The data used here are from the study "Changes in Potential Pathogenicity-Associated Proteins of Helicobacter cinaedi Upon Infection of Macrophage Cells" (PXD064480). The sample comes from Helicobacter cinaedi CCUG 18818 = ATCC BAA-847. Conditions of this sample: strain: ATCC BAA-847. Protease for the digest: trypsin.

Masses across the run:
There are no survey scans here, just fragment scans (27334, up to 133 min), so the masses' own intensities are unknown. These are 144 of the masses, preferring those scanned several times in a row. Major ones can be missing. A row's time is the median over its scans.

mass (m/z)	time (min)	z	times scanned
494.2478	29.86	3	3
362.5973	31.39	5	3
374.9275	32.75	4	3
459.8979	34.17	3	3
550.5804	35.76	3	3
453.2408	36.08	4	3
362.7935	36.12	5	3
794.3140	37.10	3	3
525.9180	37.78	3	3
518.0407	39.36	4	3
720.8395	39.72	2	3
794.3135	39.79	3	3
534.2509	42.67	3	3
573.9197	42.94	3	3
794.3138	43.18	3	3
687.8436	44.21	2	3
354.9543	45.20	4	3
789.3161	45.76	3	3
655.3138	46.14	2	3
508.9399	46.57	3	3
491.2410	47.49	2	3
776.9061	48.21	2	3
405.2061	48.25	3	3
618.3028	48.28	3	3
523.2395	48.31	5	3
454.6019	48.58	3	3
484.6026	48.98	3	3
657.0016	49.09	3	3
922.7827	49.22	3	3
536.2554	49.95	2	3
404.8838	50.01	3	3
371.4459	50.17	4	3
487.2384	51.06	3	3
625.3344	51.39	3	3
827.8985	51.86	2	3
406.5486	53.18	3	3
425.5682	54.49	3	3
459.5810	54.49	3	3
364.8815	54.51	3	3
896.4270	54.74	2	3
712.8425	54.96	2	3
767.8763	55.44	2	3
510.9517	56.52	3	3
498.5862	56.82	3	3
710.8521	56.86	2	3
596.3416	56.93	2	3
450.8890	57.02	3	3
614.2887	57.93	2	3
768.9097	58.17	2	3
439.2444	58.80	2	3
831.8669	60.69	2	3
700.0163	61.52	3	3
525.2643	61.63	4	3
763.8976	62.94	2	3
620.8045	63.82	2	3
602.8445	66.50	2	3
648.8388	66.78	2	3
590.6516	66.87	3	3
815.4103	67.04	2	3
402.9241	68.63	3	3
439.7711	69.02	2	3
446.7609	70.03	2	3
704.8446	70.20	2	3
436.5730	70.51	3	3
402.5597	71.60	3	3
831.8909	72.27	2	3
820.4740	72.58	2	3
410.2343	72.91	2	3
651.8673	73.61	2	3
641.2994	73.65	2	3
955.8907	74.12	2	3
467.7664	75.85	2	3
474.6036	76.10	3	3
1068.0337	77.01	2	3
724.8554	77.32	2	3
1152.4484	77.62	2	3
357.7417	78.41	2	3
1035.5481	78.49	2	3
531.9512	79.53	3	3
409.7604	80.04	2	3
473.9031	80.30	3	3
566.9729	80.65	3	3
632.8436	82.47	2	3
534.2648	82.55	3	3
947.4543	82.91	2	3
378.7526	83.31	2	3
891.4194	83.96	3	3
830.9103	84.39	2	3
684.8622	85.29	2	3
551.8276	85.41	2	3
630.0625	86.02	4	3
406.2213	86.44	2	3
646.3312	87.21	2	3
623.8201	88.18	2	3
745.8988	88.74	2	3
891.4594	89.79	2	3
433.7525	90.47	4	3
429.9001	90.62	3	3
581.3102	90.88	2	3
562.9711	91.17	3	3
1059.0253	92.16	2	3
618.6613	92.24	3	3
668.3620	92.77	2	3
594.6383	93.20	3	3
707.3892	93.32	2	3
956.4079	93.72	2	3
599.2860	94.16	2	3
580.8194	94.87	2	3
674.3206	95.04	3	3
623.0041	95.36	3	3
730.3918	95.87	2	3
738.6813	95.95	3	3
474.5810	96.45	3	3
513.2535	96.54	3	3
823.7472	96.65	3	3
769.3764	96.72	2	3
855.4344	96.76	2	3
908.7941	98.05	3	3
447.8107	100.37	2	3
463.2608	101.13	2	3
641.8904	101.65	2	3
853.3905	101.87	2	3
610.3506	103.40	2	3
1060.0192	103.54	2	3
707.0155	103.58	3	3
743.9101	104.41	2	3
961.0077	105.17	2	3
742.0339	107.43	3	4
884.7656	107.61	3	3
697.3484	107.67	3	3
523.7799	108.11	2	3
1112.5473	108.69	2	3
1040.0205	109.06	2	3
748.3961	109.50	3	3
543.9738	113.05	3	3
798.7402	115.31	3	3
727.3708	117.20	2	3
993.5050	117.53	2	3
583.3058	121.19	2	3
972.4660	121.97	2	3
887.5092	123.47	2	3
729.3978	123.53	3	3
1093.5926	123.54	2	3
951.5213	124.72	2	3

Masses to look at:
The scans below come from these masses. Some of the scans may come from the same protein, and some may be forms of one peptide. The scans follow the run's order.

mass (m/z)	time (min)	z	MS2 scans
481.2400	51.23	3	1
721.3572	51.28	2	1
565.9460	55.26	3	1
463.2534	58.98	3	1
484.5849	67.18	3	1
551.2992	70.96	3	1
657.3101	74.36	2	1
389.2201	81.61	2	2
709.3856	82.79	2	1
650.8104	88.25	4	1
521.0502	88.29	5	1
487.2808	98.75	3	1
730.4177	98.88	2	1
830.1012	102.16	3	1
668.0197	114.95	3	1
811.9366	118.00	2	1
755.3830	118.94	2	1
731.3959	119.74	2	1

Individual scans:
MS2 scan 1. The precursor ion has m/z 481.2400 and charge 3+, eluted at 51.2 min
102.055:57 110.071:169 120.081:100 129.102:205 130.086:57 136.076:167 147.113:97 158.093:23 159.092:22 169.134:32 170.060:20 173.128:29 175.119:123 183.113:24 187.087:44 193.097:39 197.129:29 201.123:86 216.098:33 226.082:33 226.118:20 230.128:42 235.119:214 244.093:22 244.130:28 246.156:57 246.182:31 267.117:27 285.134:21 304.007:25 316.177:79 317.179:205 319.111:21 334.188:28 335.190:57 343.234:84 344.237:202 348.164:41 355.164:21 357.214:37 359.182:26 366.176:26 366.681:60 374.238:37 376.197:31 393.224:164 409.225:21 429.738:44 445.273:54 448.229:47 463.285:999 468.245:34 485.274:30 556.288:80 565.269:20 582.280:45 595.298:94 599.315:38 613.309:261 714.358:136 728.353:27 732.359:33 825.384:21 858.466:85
Annotation: y1 at 175.12, y2 at 246.16, y3 at 393.22, y4 at 556.29, y5 at 613.31, y6 at 714.36, b2 at 244.13, b3 at 357.21, b4 at 485.27, b5 at 599.32, b6 at 728.35, y1-NH3 at 158.09, y3-NH3 at 376.20, y7-H2O at 825.38, b2-H2O at 226.12, b4-NH3 at 468.25, imm. E at 102.06, imm. F at 120.08, imm. Y at 136.08
ID: KDLQNETGYFAR (99%)
Protein: Phosphate starvation-induced protein (phoH, A0AAI8QH05)

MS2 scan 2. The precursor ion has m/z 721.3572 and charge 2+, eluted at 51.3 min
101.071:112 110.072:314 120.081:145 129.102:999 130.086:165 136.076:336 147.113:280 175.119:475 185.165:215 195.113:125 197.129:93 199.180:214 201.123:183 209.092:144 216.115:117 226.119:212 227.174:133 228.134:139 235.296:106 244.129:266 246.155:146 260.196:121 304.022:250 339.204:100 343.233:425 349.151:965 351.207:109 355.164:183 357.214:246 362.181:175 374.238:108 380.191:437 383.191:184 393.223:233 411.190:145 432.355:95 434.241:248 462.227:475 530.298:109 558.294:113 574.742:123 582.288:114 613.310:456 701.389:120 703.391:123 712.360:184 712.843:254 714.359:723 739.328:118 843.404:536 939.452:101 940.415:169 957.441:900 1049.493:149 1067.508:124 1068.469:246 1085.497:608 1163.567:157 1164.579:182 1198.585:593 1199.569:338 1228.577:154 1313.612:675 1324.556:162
Same neutral mass as scan 1, at another charge and at about the same time. The peaks in common include scan 1's b2, b3, y1, y2, y3, y5 and y6.
Annotation: y1 at 175.12, y2 at 246.16, y3 at 393.22, y5 at 613.31, y6 at 714.36, y7 at 843.40, y8 at 957.44, y9 at 1085.50, y10 at 1198.59, y11 at 1313.61, b2 at 244.13, b3 at 357.21, b9 at 1049.49, y8-NH3 at 940.42, y9-NH3 at 1068.47, b2-H2O at 226.12, b3-H2O at 339.20, b5-NH3 at 582.29, precursor-H2O²⁺ at 712.36, precursor-NH3²⁺ at 712.84, imm. Q at 101.07, imm. F at 120.08, imm. Y at 136.08
ID: KDLQNETGYFAR (99%)
Protein: Phosphate starvation-induced protein (phoH, A0AAI8QH05)

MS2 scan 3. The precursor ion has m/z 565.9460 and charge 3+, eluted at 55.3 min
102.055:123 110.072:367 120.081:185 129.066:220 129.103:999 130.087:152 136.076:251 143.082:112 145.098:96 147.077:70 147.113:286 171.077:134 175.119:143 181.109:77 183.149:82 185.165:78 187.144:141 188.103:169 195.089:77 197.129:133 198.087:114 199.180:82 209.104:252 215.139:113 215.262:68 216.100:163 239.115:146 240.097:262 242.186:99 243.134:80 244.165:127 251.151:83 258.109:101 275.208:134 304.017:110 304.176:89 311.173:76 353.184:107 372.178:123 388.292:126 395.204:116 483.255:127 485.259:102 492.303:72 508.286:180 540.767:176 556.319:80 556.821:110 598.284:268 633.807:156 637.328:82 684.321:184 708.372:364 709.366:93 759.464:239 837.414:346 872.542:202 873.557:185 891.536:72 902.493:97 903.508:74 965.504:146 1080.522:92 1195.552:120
Annotation: y1 at 175.12, y3 at 395.20, y4 at 508.29, y5 at 637.33, y6 at 708.37, y7 at 837.41, y8 at 965.50, y8²⁺ at 483.26, y9 at 1080.52, y9²⁺ at 540.77, y10 at 1195.55, y10²⁺ at 598.28, y11²⁺ at 633.81, y12²⁺ at 684.32, b2 at 216.10, b2-H2O at 198.09, b3-H2O at 311.17, a2 at 188.10, imm. E at 102.06, imm. Y at 136.08
ID: NTITAN[Deamidated]DKEAELGYR (99%)
Protein: Phosphate starvation-induced protein (phoH, A0AAI8QH05)

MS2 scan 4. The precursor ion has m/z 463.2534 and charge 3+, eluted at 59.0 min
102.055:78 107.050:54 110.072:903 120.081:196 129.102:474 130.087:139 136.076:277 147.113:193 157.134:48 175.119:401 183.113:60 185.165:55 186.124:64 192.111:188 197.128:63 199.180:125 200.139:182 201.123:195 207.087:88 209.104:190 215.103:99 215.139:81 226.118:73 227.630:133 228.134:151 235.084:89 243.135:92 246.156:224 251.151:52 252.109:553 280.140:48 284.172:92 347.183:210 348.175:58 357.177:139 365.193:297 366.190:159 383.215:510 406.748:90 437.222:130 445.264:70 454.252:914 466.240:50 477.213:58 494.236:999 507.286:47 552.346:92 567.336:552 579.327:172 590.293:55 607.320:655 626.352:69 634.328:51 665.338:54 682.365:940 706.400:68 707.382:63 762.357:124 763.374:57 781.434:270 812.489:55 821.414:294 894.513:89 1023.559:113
Annotation: y1 at 175.12, y2 at 246.16, y3 at 383.22, y3²⁺ at 192.11, y4 at 454.25, y4²⁺ at 227.63, y5 at 567.34, y5²⁺ at 284.17, y6 at 682.37, y7 at 781.43, y8 at 894.51, y9 at 1023.56, b2 at 252.11, b3 at 365.19, b4 at 494.24, b5 at 607.32, b7 at 821.41, y3-NH3 at 366.19, y4-NH3 at 437.22, y6-NH3 at 665.34, b2-NH3 at 235.08, b3-H2O at 347.18, b4-NH3 at 477.21, b5-NH3 at 590.29, a4 at 466.24, a5 at 579.33, int. NI-CO at 200.14, int. AH at 209.10, int. VD at 215.10, int. IE-CO at 215.14, int. NI at 228.13, int. IE at 243.14, int. AHA at 280.14, int. NIE at 357.18, imm. E at 102.06, imm. H at 110.07
ID: HNIEIVDIAHAR (99%)
Protein: Phosphate starvation-induced protein (phoH, A0AAI8QH05)

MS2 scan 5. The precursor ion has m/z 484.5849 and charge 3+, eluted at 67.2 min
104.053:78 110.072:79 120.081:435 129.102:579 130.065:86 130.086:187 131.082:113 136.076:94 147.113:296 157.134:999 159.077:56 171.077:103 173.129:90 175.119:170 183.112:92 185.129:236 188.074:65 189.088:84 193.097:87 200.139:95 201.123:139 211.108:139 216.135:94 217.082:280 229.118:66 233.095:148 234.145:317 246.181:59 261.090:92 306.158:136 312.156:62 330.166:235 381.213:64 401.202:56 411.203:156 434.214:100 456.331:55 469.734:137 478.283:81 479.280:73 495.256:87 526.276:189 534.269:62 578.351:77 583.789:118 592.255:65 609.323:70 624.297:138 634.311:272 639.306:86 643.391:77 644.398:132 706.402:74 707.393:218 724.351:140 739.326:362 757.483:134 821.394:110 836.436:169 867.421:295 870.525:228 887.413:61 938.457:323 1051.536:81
Annotation: y1 at 147.11, y2 at 234.15, y3 at 381.21, y4 at 495.26, y5 at 624.30, y6 at 739.33, y7 at 867.42, y7²⁺ at 434.21, y8 at 938.46, y8²⁺ at 469.73, y9 at 1051.54, y9²⁺ at 526.28, y10²⁺ at 583.79, y11²⁺ at 634.31, b2 at 185.13, b4 at 401.20, y1-H2O at 129.10, y1-NH3 at 130.09, y2-H2O at 216.14, a2 at 157.13, int. TD-CO at 189.09, int. AK at 200.14, int. DL-CO at 201.12, int. TD at 217.08, int. DL at 229.12, int. LTD-H2O at 312.16, int. LTD at 330.17, imm. F at 120.08
ID: ALTDLAKDENFSK (99%)
Protein: Phosphate starvation-induced protein (phoH, A0AAI8QH05)

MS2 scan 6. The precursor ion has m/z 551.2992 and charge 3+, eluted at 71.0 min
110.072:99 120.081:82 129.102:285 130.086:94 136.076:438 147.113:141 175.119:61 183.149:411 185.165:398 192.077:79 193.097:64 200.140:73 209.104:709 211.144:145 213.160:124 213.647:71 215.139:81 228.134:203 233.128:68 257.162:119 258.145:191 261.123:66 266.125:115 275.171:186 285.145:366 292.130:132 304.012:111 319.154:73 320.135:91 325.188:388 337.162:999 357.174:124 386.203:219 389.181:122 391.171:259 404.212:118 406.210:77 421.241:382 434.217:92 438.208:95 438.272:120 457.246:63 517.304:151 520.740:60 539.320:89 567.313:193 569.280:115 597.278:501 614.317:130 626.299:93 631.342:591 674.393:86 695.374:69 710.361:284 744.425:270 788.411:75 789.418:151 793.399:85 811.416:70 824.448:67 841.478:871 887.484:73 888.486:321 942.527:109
Annotation: y1 at 147.11, y2 at 275.17, y3 at 404.21, y4 at 517.30, y5 at 631.34, y6 at 744.43, y7 at 841.48, y7²⁺ at 421.24, y8 at 942.53, b2 at 209.10, b3 at 337.16, b4 at 434.22, b5 at 597.28, b6 at 710.36, b7 at 811.42, b7²⁺ at 406.21, y1-H2O at 129.10, y1-NH3 at 130.09, y2-H2O at 257.16, y2-NH3 at 258.15, y3-H2O at 386.20, y5-NH3 at 614.32, y7-NH3 at 824.45, b3-H2O at 319.15, b3-NH3 at 320.14, b7-H2O at 793.40, a5 at 569.28, int. PI-CO at 183.15, int. IN-CO at 200.14, int. PI at 211.14, int. IT at 215.14, int. IN at 228.13, int. PY-CO at 233.13, int. PY at 261.12, int. HQ at 266.13, int. PIN at 325.19, int. NLE at 357.17, int. QPY at 389.18, int. PINL at 438.27, int. PINLE at 567.31, int. PINLEQ at 695.37, imm. H at 110.07, imm. Y at 136.08
ID: AHQPYITPINLEQK (99%)
Protein: Phosphate starvation-induced protein (phoH, A0AAI8QH05)

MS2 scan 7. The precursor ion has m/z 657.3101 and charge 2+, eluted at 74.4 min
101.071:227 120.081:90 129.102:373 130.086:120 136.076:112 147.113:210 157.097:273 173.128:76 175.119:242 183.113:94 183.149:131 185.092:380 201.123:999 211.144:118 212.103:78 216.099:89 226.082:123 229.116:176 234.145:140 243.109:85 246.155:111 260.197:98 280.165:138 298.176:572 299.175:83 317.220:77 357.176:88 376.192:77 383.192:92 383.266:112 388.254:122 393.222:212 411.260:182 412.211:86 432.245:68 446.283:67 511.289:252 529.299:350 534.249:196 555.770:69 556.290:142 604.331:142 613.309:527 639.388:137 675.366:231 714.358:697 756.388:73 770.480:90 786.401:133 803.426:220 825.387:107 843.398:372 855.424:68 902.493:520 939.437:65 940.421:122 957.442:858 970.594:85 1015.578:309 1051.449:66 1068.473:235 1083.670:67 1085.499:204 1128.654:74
Relative to scan 1, the neutral mass is about 128.09 Da lighter. Shared peaks include scan 1's y1, y2, y3, y4, y5 and y6. Moved by the same mass: that scan's b3 to 229.12 (b2 here), b4 to 357.18 (b3 here).
Annotation: y1 at 175.12, y2 at 246.16, y3 at 393.22, y4 at 556.29, y5 at 613.31, y6 at 714.36, y7 at 843.40, y8 at 957.44, y9 at 1085.50, b2 at 229.12, b3 at 357.18, b9 at 1068.47, y7-H2O at 825.39, y8-H2O at 939.44, y8-NH3 at 940.42, y9-H2O²⁺ at 534.25, a2 at 201.12, int. QN at 243.11, imm. Q at 101.07, imm. F at 120.08, imm. Y at 136.08
ID: DLQNETGYFAR (99%)
Protein: Phosphate starvation-induced protein (phoH, A0AAI8QH05)

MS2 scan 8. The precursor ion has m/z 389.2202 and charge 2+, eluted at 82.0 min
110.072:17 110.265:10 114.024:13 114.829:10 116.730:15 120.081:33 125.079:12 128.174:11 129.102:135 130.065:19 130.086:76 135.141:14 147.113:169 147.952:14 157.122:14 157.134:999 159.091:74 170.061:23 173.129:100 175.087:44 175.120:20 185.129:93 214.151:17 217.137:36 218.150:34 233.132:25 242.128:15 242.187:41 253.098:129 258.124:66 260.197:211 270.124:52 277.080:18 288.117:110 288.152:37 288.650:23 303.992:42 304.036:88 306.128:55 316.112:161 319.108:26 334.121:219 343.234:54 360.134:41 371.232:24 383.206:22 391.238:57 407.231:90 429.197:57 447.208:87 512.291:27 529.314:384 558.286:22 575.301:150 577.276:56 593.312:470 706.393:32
Annotation: none made
ID: no reliable match

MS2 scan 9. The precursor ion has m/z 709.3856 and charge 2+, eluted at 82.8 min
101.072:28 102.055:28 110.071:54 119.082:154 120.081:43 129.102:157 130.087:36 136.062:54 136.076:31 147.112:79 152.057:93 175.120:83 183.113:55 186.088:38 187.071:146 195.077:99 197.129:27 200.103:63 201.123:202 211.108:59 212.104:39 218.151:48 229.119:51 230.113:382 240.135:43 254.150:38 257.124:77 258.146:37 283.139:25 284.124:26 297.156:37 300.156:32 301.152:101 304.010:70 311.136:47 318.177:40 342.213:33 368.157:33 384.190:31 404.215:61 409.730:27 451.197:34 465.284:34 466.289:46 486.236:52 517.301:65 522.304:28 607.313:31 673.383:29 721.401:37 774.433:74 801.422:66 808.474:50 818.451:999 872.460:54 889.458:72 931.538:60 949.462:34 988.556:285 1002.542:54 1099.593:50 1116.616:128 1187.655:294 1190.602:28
Annotation: y1 at 175.12, y4 at 522.30, y6 at 721.40, y7 at 818.45, y7²⁺ at 409.73, y8 at 931.54, y9 at 988.56, y10 at 1116.62, y11 at 1187.66, b2 at 230.11, b3 at 301.15, b5 at 486.24, y7-NH3 at 801.42, y10-NH3 at 1099.59, b2-H2O at 212.10, b3-H2O at 283.14, b3-NH3 at 284.12, int. SL-H2O at 183.11, int. QG at 186.09, int. QA at 200.10, int. SL at 201.12, int. AQG at 257.12, int. PAQ at 297.16, int. PAQS at 384.19, imm. Q at 101.07, imm. F at 120.08
ID: TQAQGIPAQSLFR as its M+1 isotope (99%)
Protein: Phosphate starvation-induced protein (phoH, A0AAI8QH05)

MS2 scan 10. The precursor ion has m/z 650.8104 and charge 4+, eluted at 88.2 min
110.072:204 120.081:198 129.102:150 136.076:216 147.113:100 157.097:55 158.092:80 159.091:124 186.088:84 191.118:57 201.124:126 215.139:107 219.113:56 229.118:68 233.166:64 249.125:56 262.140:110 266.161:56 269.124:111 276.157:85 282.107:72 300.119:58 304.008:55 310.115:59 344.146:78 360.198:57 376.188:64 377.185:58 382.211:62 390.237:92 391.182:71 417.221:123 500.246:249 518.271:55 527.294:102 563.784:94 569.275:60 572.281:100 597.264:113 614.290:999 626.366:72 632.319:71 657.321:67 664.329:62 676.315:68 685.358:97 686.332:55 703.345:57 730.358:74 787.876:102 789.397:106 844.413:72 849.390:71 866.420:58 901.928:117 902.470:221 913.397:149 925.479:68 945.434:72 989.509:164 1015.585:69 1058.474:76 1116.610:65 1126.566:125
Annotation: y1 at 147.11, y2 at 262.14, y3 at 390.24, y4 at 527.29, y5 at 626.37, y7 at 902.47, y8 at 989.51, y9 at 1126.57, y9²⁺ at 563.78, y9³⁺ at 376.19, y11²⁺ at 730.36, y12²⁺ at 787.88, y13²⁺ at 844.41, y14²⁺ at 901.93, y15²⁺ at 945.43, b4 at 500.25, b5 at 614.29, b8 at 913.40, y1-H2O at 129.10, b5-NH3 at 597.26, b7-NH3²⁺ at 391.18, int. VE-CO at 201.12, int. VE at 229.12, int. HK at 266.16, int. PSD-H2O at 282.11, int. PSD at 300.12, int. DID at 344.15, imm. H at 110.07, imm. F at 120.08, imm. W at 159.09
ID: DRVENPSDIDFWHSFEVHKDK (99%)
Protein: Phosphate starvation-induced protein (phoH, A0AAI8QH05)

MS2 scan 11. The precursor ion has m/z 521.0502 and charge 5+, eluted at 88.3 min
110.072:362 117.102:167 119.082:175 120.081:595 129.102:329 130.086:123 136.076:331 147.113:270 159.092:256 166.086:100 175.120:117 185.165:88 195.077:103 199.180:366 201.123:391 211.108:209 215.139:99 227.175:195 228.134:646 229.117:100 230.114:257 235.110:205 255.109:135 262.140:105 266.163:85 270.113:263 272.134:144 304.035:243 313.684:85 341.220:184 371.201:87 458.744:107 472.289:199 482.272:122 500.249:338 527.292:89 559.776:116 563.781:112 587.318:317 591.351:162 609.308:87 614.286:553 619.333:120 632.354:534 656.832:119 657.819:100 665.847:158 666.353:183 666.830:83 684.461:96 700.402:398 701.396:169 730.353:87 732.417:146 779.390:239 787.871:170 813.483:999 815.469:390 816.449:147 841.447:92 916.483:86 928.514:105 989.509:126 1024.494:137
Annotation: y1 at 147.11, y2 at 262.14, y4 at 527.29, y5²⁺ at 313.68, y8 at 989.51, y9²⁺ at 563.78, y10²⁺ at 656.83, y11²⁺ at 730.35, y12²⁺ at 787.87, b2 at 272.13, b3 at 371.20, b4 at 500.25, b5 at 614.29, y1-H2O at 129.10, y1-NH3 at 130.09, b2-NH3 at 255.11, imm. H at 110.07, imm. F at 120.08, imm. W at 159.09
ID: DRVENPSDIDFWHSFEVHKDK as its M+1 isotope (99%)
Protein: Phosphate starvation-induced protein (phoH, A0AAI8QH05)

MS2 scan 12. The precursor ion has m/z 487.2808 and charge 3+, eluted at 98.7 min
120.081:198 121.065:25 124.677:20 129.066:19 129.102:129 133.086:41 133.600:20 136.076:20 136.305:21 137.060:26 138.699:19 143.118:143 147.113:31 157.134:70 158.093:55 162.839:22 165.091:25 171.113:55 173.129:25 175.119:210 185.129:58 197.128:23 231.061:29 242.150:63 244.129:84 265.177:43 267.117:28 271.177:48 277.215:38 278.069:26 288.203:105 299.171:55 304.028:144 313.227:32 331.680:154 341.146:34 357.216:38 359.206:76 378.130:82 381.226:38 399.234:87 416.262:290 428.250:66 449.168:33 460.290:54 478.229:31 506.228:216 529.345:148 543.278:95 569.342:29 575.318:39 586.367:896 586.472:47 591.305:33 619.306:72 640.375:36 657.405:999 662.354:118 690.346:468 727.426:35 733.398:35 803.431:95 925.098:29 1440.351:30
Annotation: y1 at 175.12, y2 at 288.20, y3 at 416.26, y4 at 529.35, y4²⁺ at 265.18, y5 at 586.37, y6 at 657.41, b2 at 185.13, b3 at 313.23, b4 at 428.25, b5 at 543.28, b6 at 690.35, b7 at 803.43, y1-NH3 at 158.09, y2-NH3 at 271.18, y3-NH3 at 399.23, y5-NH3 at 569.34, y6-NH3 at 640.38, a2 at 157.13, a6 at 662.35, int. AG at 129.07, int. GI-CO at 143.12, int. GI at 171.11, int. DD at 231.06, int. IQ at 242.15, int. KD at 244.13, int. GIQ at 299.17, int. LKD at 357.22, int. DDF at 378.13, int. KDDF at 506.23, imm. F at 120.08
ID: ALKDDFIAGIQLR (99%)
Protein: Phosphate starvation-induced protein (phoH, A0AAI8QH05)

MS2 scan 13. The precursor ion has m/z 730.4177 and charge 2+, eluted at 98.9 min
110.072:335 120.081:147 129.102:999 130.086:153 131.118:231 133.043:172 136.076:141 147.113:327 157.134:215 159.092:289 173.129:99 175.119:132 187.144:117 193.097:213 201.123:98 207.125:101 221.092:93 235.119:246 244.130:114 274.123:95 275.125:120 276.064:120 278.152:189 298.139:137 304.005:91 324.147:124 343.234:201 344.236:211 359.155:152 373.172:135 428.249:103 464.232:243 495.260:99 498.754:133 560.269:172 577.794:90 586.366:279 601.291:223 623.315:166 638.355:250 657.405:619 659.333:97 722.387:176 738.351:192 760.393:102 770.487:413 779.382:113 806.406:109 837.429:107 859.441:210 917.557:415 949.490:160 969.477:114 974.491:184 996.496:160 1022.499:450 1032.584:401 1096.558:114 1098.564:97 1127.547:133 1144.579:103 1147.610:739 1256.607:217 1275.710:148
Same neutral mass as scan 12, at another charge and at about the same time. Shared peaks include scan 12's b4, y1, y5 and y6.
Annotation: y1 at 175.12, y5 at 586.37, y6 at 657.41, y7 at 770.49, y8 at 917.56, y9 at 1032.58, y10 at 1147.61, y11 at 1275.71, y11²⁺ at 638.36, b4 at 428.25, a2 at 157.13, int. KDD at 359.16, imm. F at 120.08
ID: ALKDDFIAGIQLR (99%)
Protein: Phosphate starvation-induced protein (phoH, A0AAI8QH05)

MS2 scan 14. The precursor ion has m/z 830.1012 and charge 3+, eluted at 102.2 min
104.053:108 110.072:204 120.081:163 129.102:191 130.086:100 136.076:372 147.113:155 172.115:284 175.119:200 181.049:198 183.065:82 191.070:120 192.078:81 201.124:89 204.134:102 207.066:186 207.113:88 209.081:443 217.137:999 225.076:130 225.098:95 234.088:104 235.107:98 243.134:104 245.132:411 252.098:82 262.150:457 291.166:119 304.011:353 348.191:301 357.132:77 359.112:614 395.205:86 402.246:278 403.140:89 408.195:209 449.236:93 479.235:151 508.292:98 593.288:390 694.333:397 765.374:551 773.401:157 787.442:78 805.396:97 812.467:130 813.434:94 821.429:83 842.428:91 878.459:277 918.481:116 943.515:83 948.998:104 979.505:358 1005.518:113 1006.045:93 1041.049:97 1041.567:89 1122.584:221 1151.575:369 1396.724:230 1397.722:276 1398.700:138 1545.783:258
Annotation: y1 at 147.11, y2 at 204.13, y3 at 291.17, y4 at 348.19, y5 at 449.24, y7 at 593.29, y8 at 694.33, y9 at 765.37, y10 at 878.46, y11 at 979.51, y16 at 1545.78, y16²⁺ at 773.40, y19²⁺ at 949.00, y21²⁺ at 1041.05, y22²⁺ at 1122.58, b2 at 245.13, b3 at 408.20, b4 at 479.24, b8 at 943.52, b12 at 1396.72, y1-H2O at 129.10, y1-NH3 at 130.09, b10-NH3 at 1151.58, a2 at 217.14, int. YA-CO at 207.11, int. YA at 235.11, imm. M at 104.05, imm. H at 110.07, imm. Y at 136.08, b12 M+1 at 1397.72
ID: MLYALLTHPQNNLTIATGSTGSGK (99%)
Protein: Phosphate starvation-induced protein (phoH, A0AAI8QH05)

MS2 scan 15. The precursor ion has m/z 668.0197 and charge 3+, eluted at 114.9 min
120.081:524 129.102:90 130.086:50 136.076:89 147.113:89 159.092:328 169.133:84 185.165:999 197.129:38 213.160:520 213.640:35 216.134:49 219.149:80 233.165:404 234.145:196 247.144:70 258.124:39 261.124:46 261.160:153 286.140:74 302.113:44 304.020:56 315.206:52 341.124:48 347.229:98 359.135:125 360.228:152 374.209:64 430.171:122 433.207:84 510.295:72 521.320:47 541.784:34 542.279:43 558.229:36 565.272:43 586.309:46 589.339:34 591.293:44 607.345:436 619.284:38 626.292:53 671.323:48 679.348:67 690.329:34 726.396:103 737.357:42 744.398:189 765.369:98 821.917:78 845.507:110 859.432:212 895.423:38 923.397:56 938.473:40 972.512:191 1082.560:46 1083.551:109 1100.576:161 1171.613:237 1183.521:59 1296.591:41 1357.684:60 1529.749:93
Annotation: y1 at 147.11, y2 at 234.15, y3 at 347.23, y4 at 510.30, y5 at 607.35, y6 at 744.40, y7 at 859.43, y8 at 972.51, y9 at 1100.58, y10 at 1171.61, y10²⁺ at 586.31, y11 at 1357.68, y11²⁺ at 679.35, y13 at 1529.75, y13²⁺ at 765.37, y14²⁺ at 821.92, b2 at 213.16, b3 at 360.23, y1-H2O at 129.10, y1-NH3 at 130.09, y2-H2O at 216.13, y5-H2O at 589.34, y6-H2O at 726.40, y9-H2O at 1082.56, y9-NH3 at 1083.55, y9-H2O²⁺ at 541.78, y9-NH3²⁺ at 542.28, a2 at 185.17, int. VF-CO at 219.15, int. FL-CO at 233.17, int. VF at 247.14, int. WA at 258.12, int. PY at 261.12, int. FL at 261.16, int. LGD at 286.14, int. DW at 302.11, int. GDW at 359.14, int. PYL at 374.21, int. GDWA at 430.17, int. FLGD at 433.21, imm. F at 120.08, imm. Y at 136.08, imm. W at 159.09
ID: IVFLGDWAQIDHPYLSK (99%)
Protein: Phosphate starvation-induced protein (phoH, A0AAI8QH05)

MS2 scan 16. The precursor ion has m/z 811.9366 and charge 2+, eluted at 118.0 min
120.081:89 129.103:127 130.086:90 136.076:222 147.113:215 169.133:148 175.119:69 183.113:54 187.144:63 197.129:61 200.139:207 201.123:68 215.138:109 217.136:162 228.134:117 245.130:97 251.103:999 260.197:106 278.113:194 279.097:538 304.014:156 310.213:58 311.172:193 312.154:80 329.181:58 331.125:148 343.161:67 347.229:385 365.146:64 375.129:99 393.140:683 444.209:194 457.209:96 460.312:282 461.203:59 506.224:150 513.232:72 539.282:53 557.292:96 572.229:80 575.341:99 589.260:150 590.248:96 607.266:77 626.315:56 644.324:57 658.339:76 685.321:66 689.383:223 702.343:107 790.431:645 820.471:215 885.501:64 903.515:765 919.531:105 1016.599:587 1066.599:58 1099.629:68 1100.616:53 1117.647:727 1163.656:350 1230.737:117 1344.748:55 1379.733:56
Annotation: y1 at 147.11, y2 at 260.20, y3 at 347.23, y4 at 460.31, y5 at 575.34, y6 at 689.38, y7 at 790.43, y8 at 903.52, y9 at 1016.60, y10 at 1117.65, y11 at 1230.74, b2 at 279.10, b3 at 393.14, b4 at 506.22, b5 at 607.27, y1-H2O at 129.10, y1-NH3 at 130.09, y8-H2O at 885.50, y10-H2O at 1099.63, y10-NH3 at 1100.62, b3-H2O at 375.13, b5-H2O at 589.26, b5-NH3 at 590.25, b6-H2O at 702.34, a2 at 251.10, a3 at 365.15, int. IS-H2O at 183.11, int. LT-CO at 187.14, int. LT-H2O at 197.13, int. NL-CO at 200.14, int. IS at 201.12, int. LT at 215.14, int. NL at 228.13, int. YN at 278.11, int. NLT-H2O at 311.17, int. NLT at 329.18, int. TND at 331.13, int. NDI at 343.16, int. LTND at 444.21, imm. Y at 136.08
ID: DYNLTLLTNDISLK (99%)
Protein: Phosphate starvation-induced protein (phoH, A0AAI8QH05)
Another precursor seems to contribute: IMTDPFVGQLTFVR, 2+, precursor 812.43. Ions: y1 at 175.12, b2 at 245.13, b4 at 461.20, y7 at 820.47, y8 at 919.53, y9 at 1066.60, y10 at 1163.66, y12 at 1379.73

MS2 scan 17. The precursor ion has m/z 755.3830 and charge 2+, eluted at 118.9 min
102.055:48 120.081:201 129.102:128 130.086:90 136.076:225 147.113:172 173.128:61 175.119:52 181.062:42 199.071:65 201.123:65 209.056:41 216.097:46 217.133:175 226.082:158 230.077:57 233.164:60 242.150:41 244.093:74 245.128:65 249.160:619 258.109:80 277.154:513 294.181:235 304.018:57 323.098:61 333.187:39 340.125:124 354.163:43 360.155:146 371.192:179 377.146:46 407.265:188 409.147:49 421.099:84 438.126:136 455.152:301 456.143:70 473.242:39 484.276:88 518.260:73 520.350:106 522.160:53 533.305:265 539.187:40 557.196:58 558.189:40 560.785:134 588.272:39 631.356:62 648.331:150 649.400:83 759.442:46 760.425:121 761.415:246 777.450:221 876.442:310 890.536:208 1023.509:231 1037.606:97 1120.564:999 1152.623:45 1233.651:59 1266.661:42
Annotation: y1 at 147.11, y2 at 294.18, y3 at 407.27, y4 at 520.35, y6 at 777.45, y7 at 890.54, y8 at 1037.61, y9 at 1152.62, b2 at 244.09, y1-H2O at 129.10, y1-NH3 at 130.09, y2-NH3 at 277.15, y6-H2O at 759.44, y6-NH3 at 760.43, b2-H2O at 226.08, b3-H2O at 340.13, b4-H2O at 455.15, a1 at 102.06, a2 at 216.10, int. IQE at 371.19, int. NDF at 377.15, int. IQEI at 484.28, int. FIQE at 518.26, imm. F at 120.08
ID: ENNDFIQEILFK (99%)
Protein: Phosphate starvation-induced protein (phoH, A0AAI8QH05)
Another precursor seems to contribute: YLIPFDIDSIGTR, 2+, precursor 755.40. Ions: y1 at 175.12, y3 at 333.19, y5 at 533.31, y6 at 648.33, y7 at 761.42, y8 at 876.44, y9 at 1023.51, y10 at 1120.56, y11 at 1233.65

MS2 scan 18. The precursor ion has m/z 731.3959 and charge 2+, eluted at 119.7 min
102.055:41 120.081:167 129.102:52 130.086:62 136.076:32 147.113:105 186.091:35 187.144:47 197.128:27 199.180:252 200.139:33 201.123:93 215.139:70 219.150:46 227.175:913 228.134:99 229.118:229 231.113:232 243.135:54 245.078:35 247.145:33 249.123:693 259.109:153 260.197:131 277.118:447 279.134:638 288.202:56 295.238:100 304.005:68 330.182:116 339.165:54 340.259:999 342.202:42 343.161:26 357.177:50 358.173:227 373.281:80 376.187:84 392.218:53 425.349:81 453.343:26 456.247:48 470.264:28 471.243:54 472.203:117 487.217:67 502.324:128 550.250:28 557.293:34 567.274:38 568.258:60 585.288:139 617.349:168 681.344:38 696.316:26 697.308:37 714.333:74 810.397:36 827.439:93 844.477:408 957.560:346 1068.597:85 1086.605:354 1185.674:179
Annotation: y1 at 147.11, y2 at 260.20, y3 at 373.28, y4 at 502.32, y5 at 617.35, y7 at 844.48, y8 at 957.56, y9 at 1086.61, y10 at 1185.67, b2 at 277.12, b3 at 376.19, y1-H2O at 129.10, y1-NH3 at 130.09, y9-H2O at 1068.60, b2-H2O at 259.11, b3-H2O at 358.17, b4-H2O at 487.22, a1 at 102.06, a2 at 249.12, int. IL-CO at 199.18, int. LN-CO at 200.14, int. VE-CO at 201.12, int. EL-CO at 215.14, int. FV-CO at 219.15, int. IL at 227.18, int. LN at 228.13, int. VE at 229.12, int. EL at 243.14, int. DE at 245.08, int. FV at 247.15, int. ELN-H2O at 339.17, int. VEL at 342.20, int. NLD at 343.16, int. ELN at 357.18, int. VELN at 456.25, int. ELNL at 470.26, int. LDEI at 471.24, int. NLDE at 472.20, imm. F at 120.08
ID: EFVELNLDEILK (99%)
Protein: Phosphate starvation-induced protein (phoH, A0AAI8QH05)

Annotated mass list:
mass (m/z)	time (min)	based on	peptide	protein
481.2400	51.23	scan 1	KDLQNETGYFAR	phoH
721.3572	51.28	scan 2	KDLQNETGYFAR	phoH
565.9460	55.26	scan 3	NTITAN[Deamidated]DKEAELGYR	phoH
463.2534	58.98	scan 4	HNIEIVDIAHAR	phoH
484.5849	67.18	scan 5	ALTDLAKDENFSK	phoH
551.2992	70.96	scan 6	AHQPYITPINLEQK	phoH
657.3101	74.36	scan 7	DLQNETGYFAR	phoH
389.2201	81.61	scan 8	unassigned	-
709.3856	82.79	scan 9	TQAQGIPAQSLFR as its M+1 isotope	phoH
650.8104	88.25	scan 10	DRVENPSDIDFWHSFEVHKDK	phoH
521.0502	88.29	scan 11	DRVENPSDIDFWHSFEVHKDK as its M+1 isotope	phoH
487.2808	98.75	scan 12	ALKDDFIAGIQLR	phoH
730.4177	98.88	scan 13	ALKDDFIAGIQLR	phoH
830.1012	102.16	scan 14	MLYALLTHPQNNLTIATGSTGSGK	phoH
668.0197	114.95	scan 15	IVFLGDWAQIDHPYLSK	phoH
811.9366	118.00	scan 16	DYNLTLLTNDISLK	phoH
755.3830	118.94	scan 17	ENNDFIQEILFK	phoH
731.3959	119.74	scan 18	EFVELNLDEILK	phoH

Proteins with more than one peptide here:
- Scans 1, 2, 3, 4, 5, 6, 7, 9, 10, 11, 12, 13, 14, 15, 16, 17 and 18: 14 peptides of Phosphate starvation-induced protein (phoH, A0AAI8QH05). These scans cover residues 45-56, 83-94, 130-143, 146-192, 226-275, 300-314, 371-382, 417-433 and 445-457 of its 472 residues.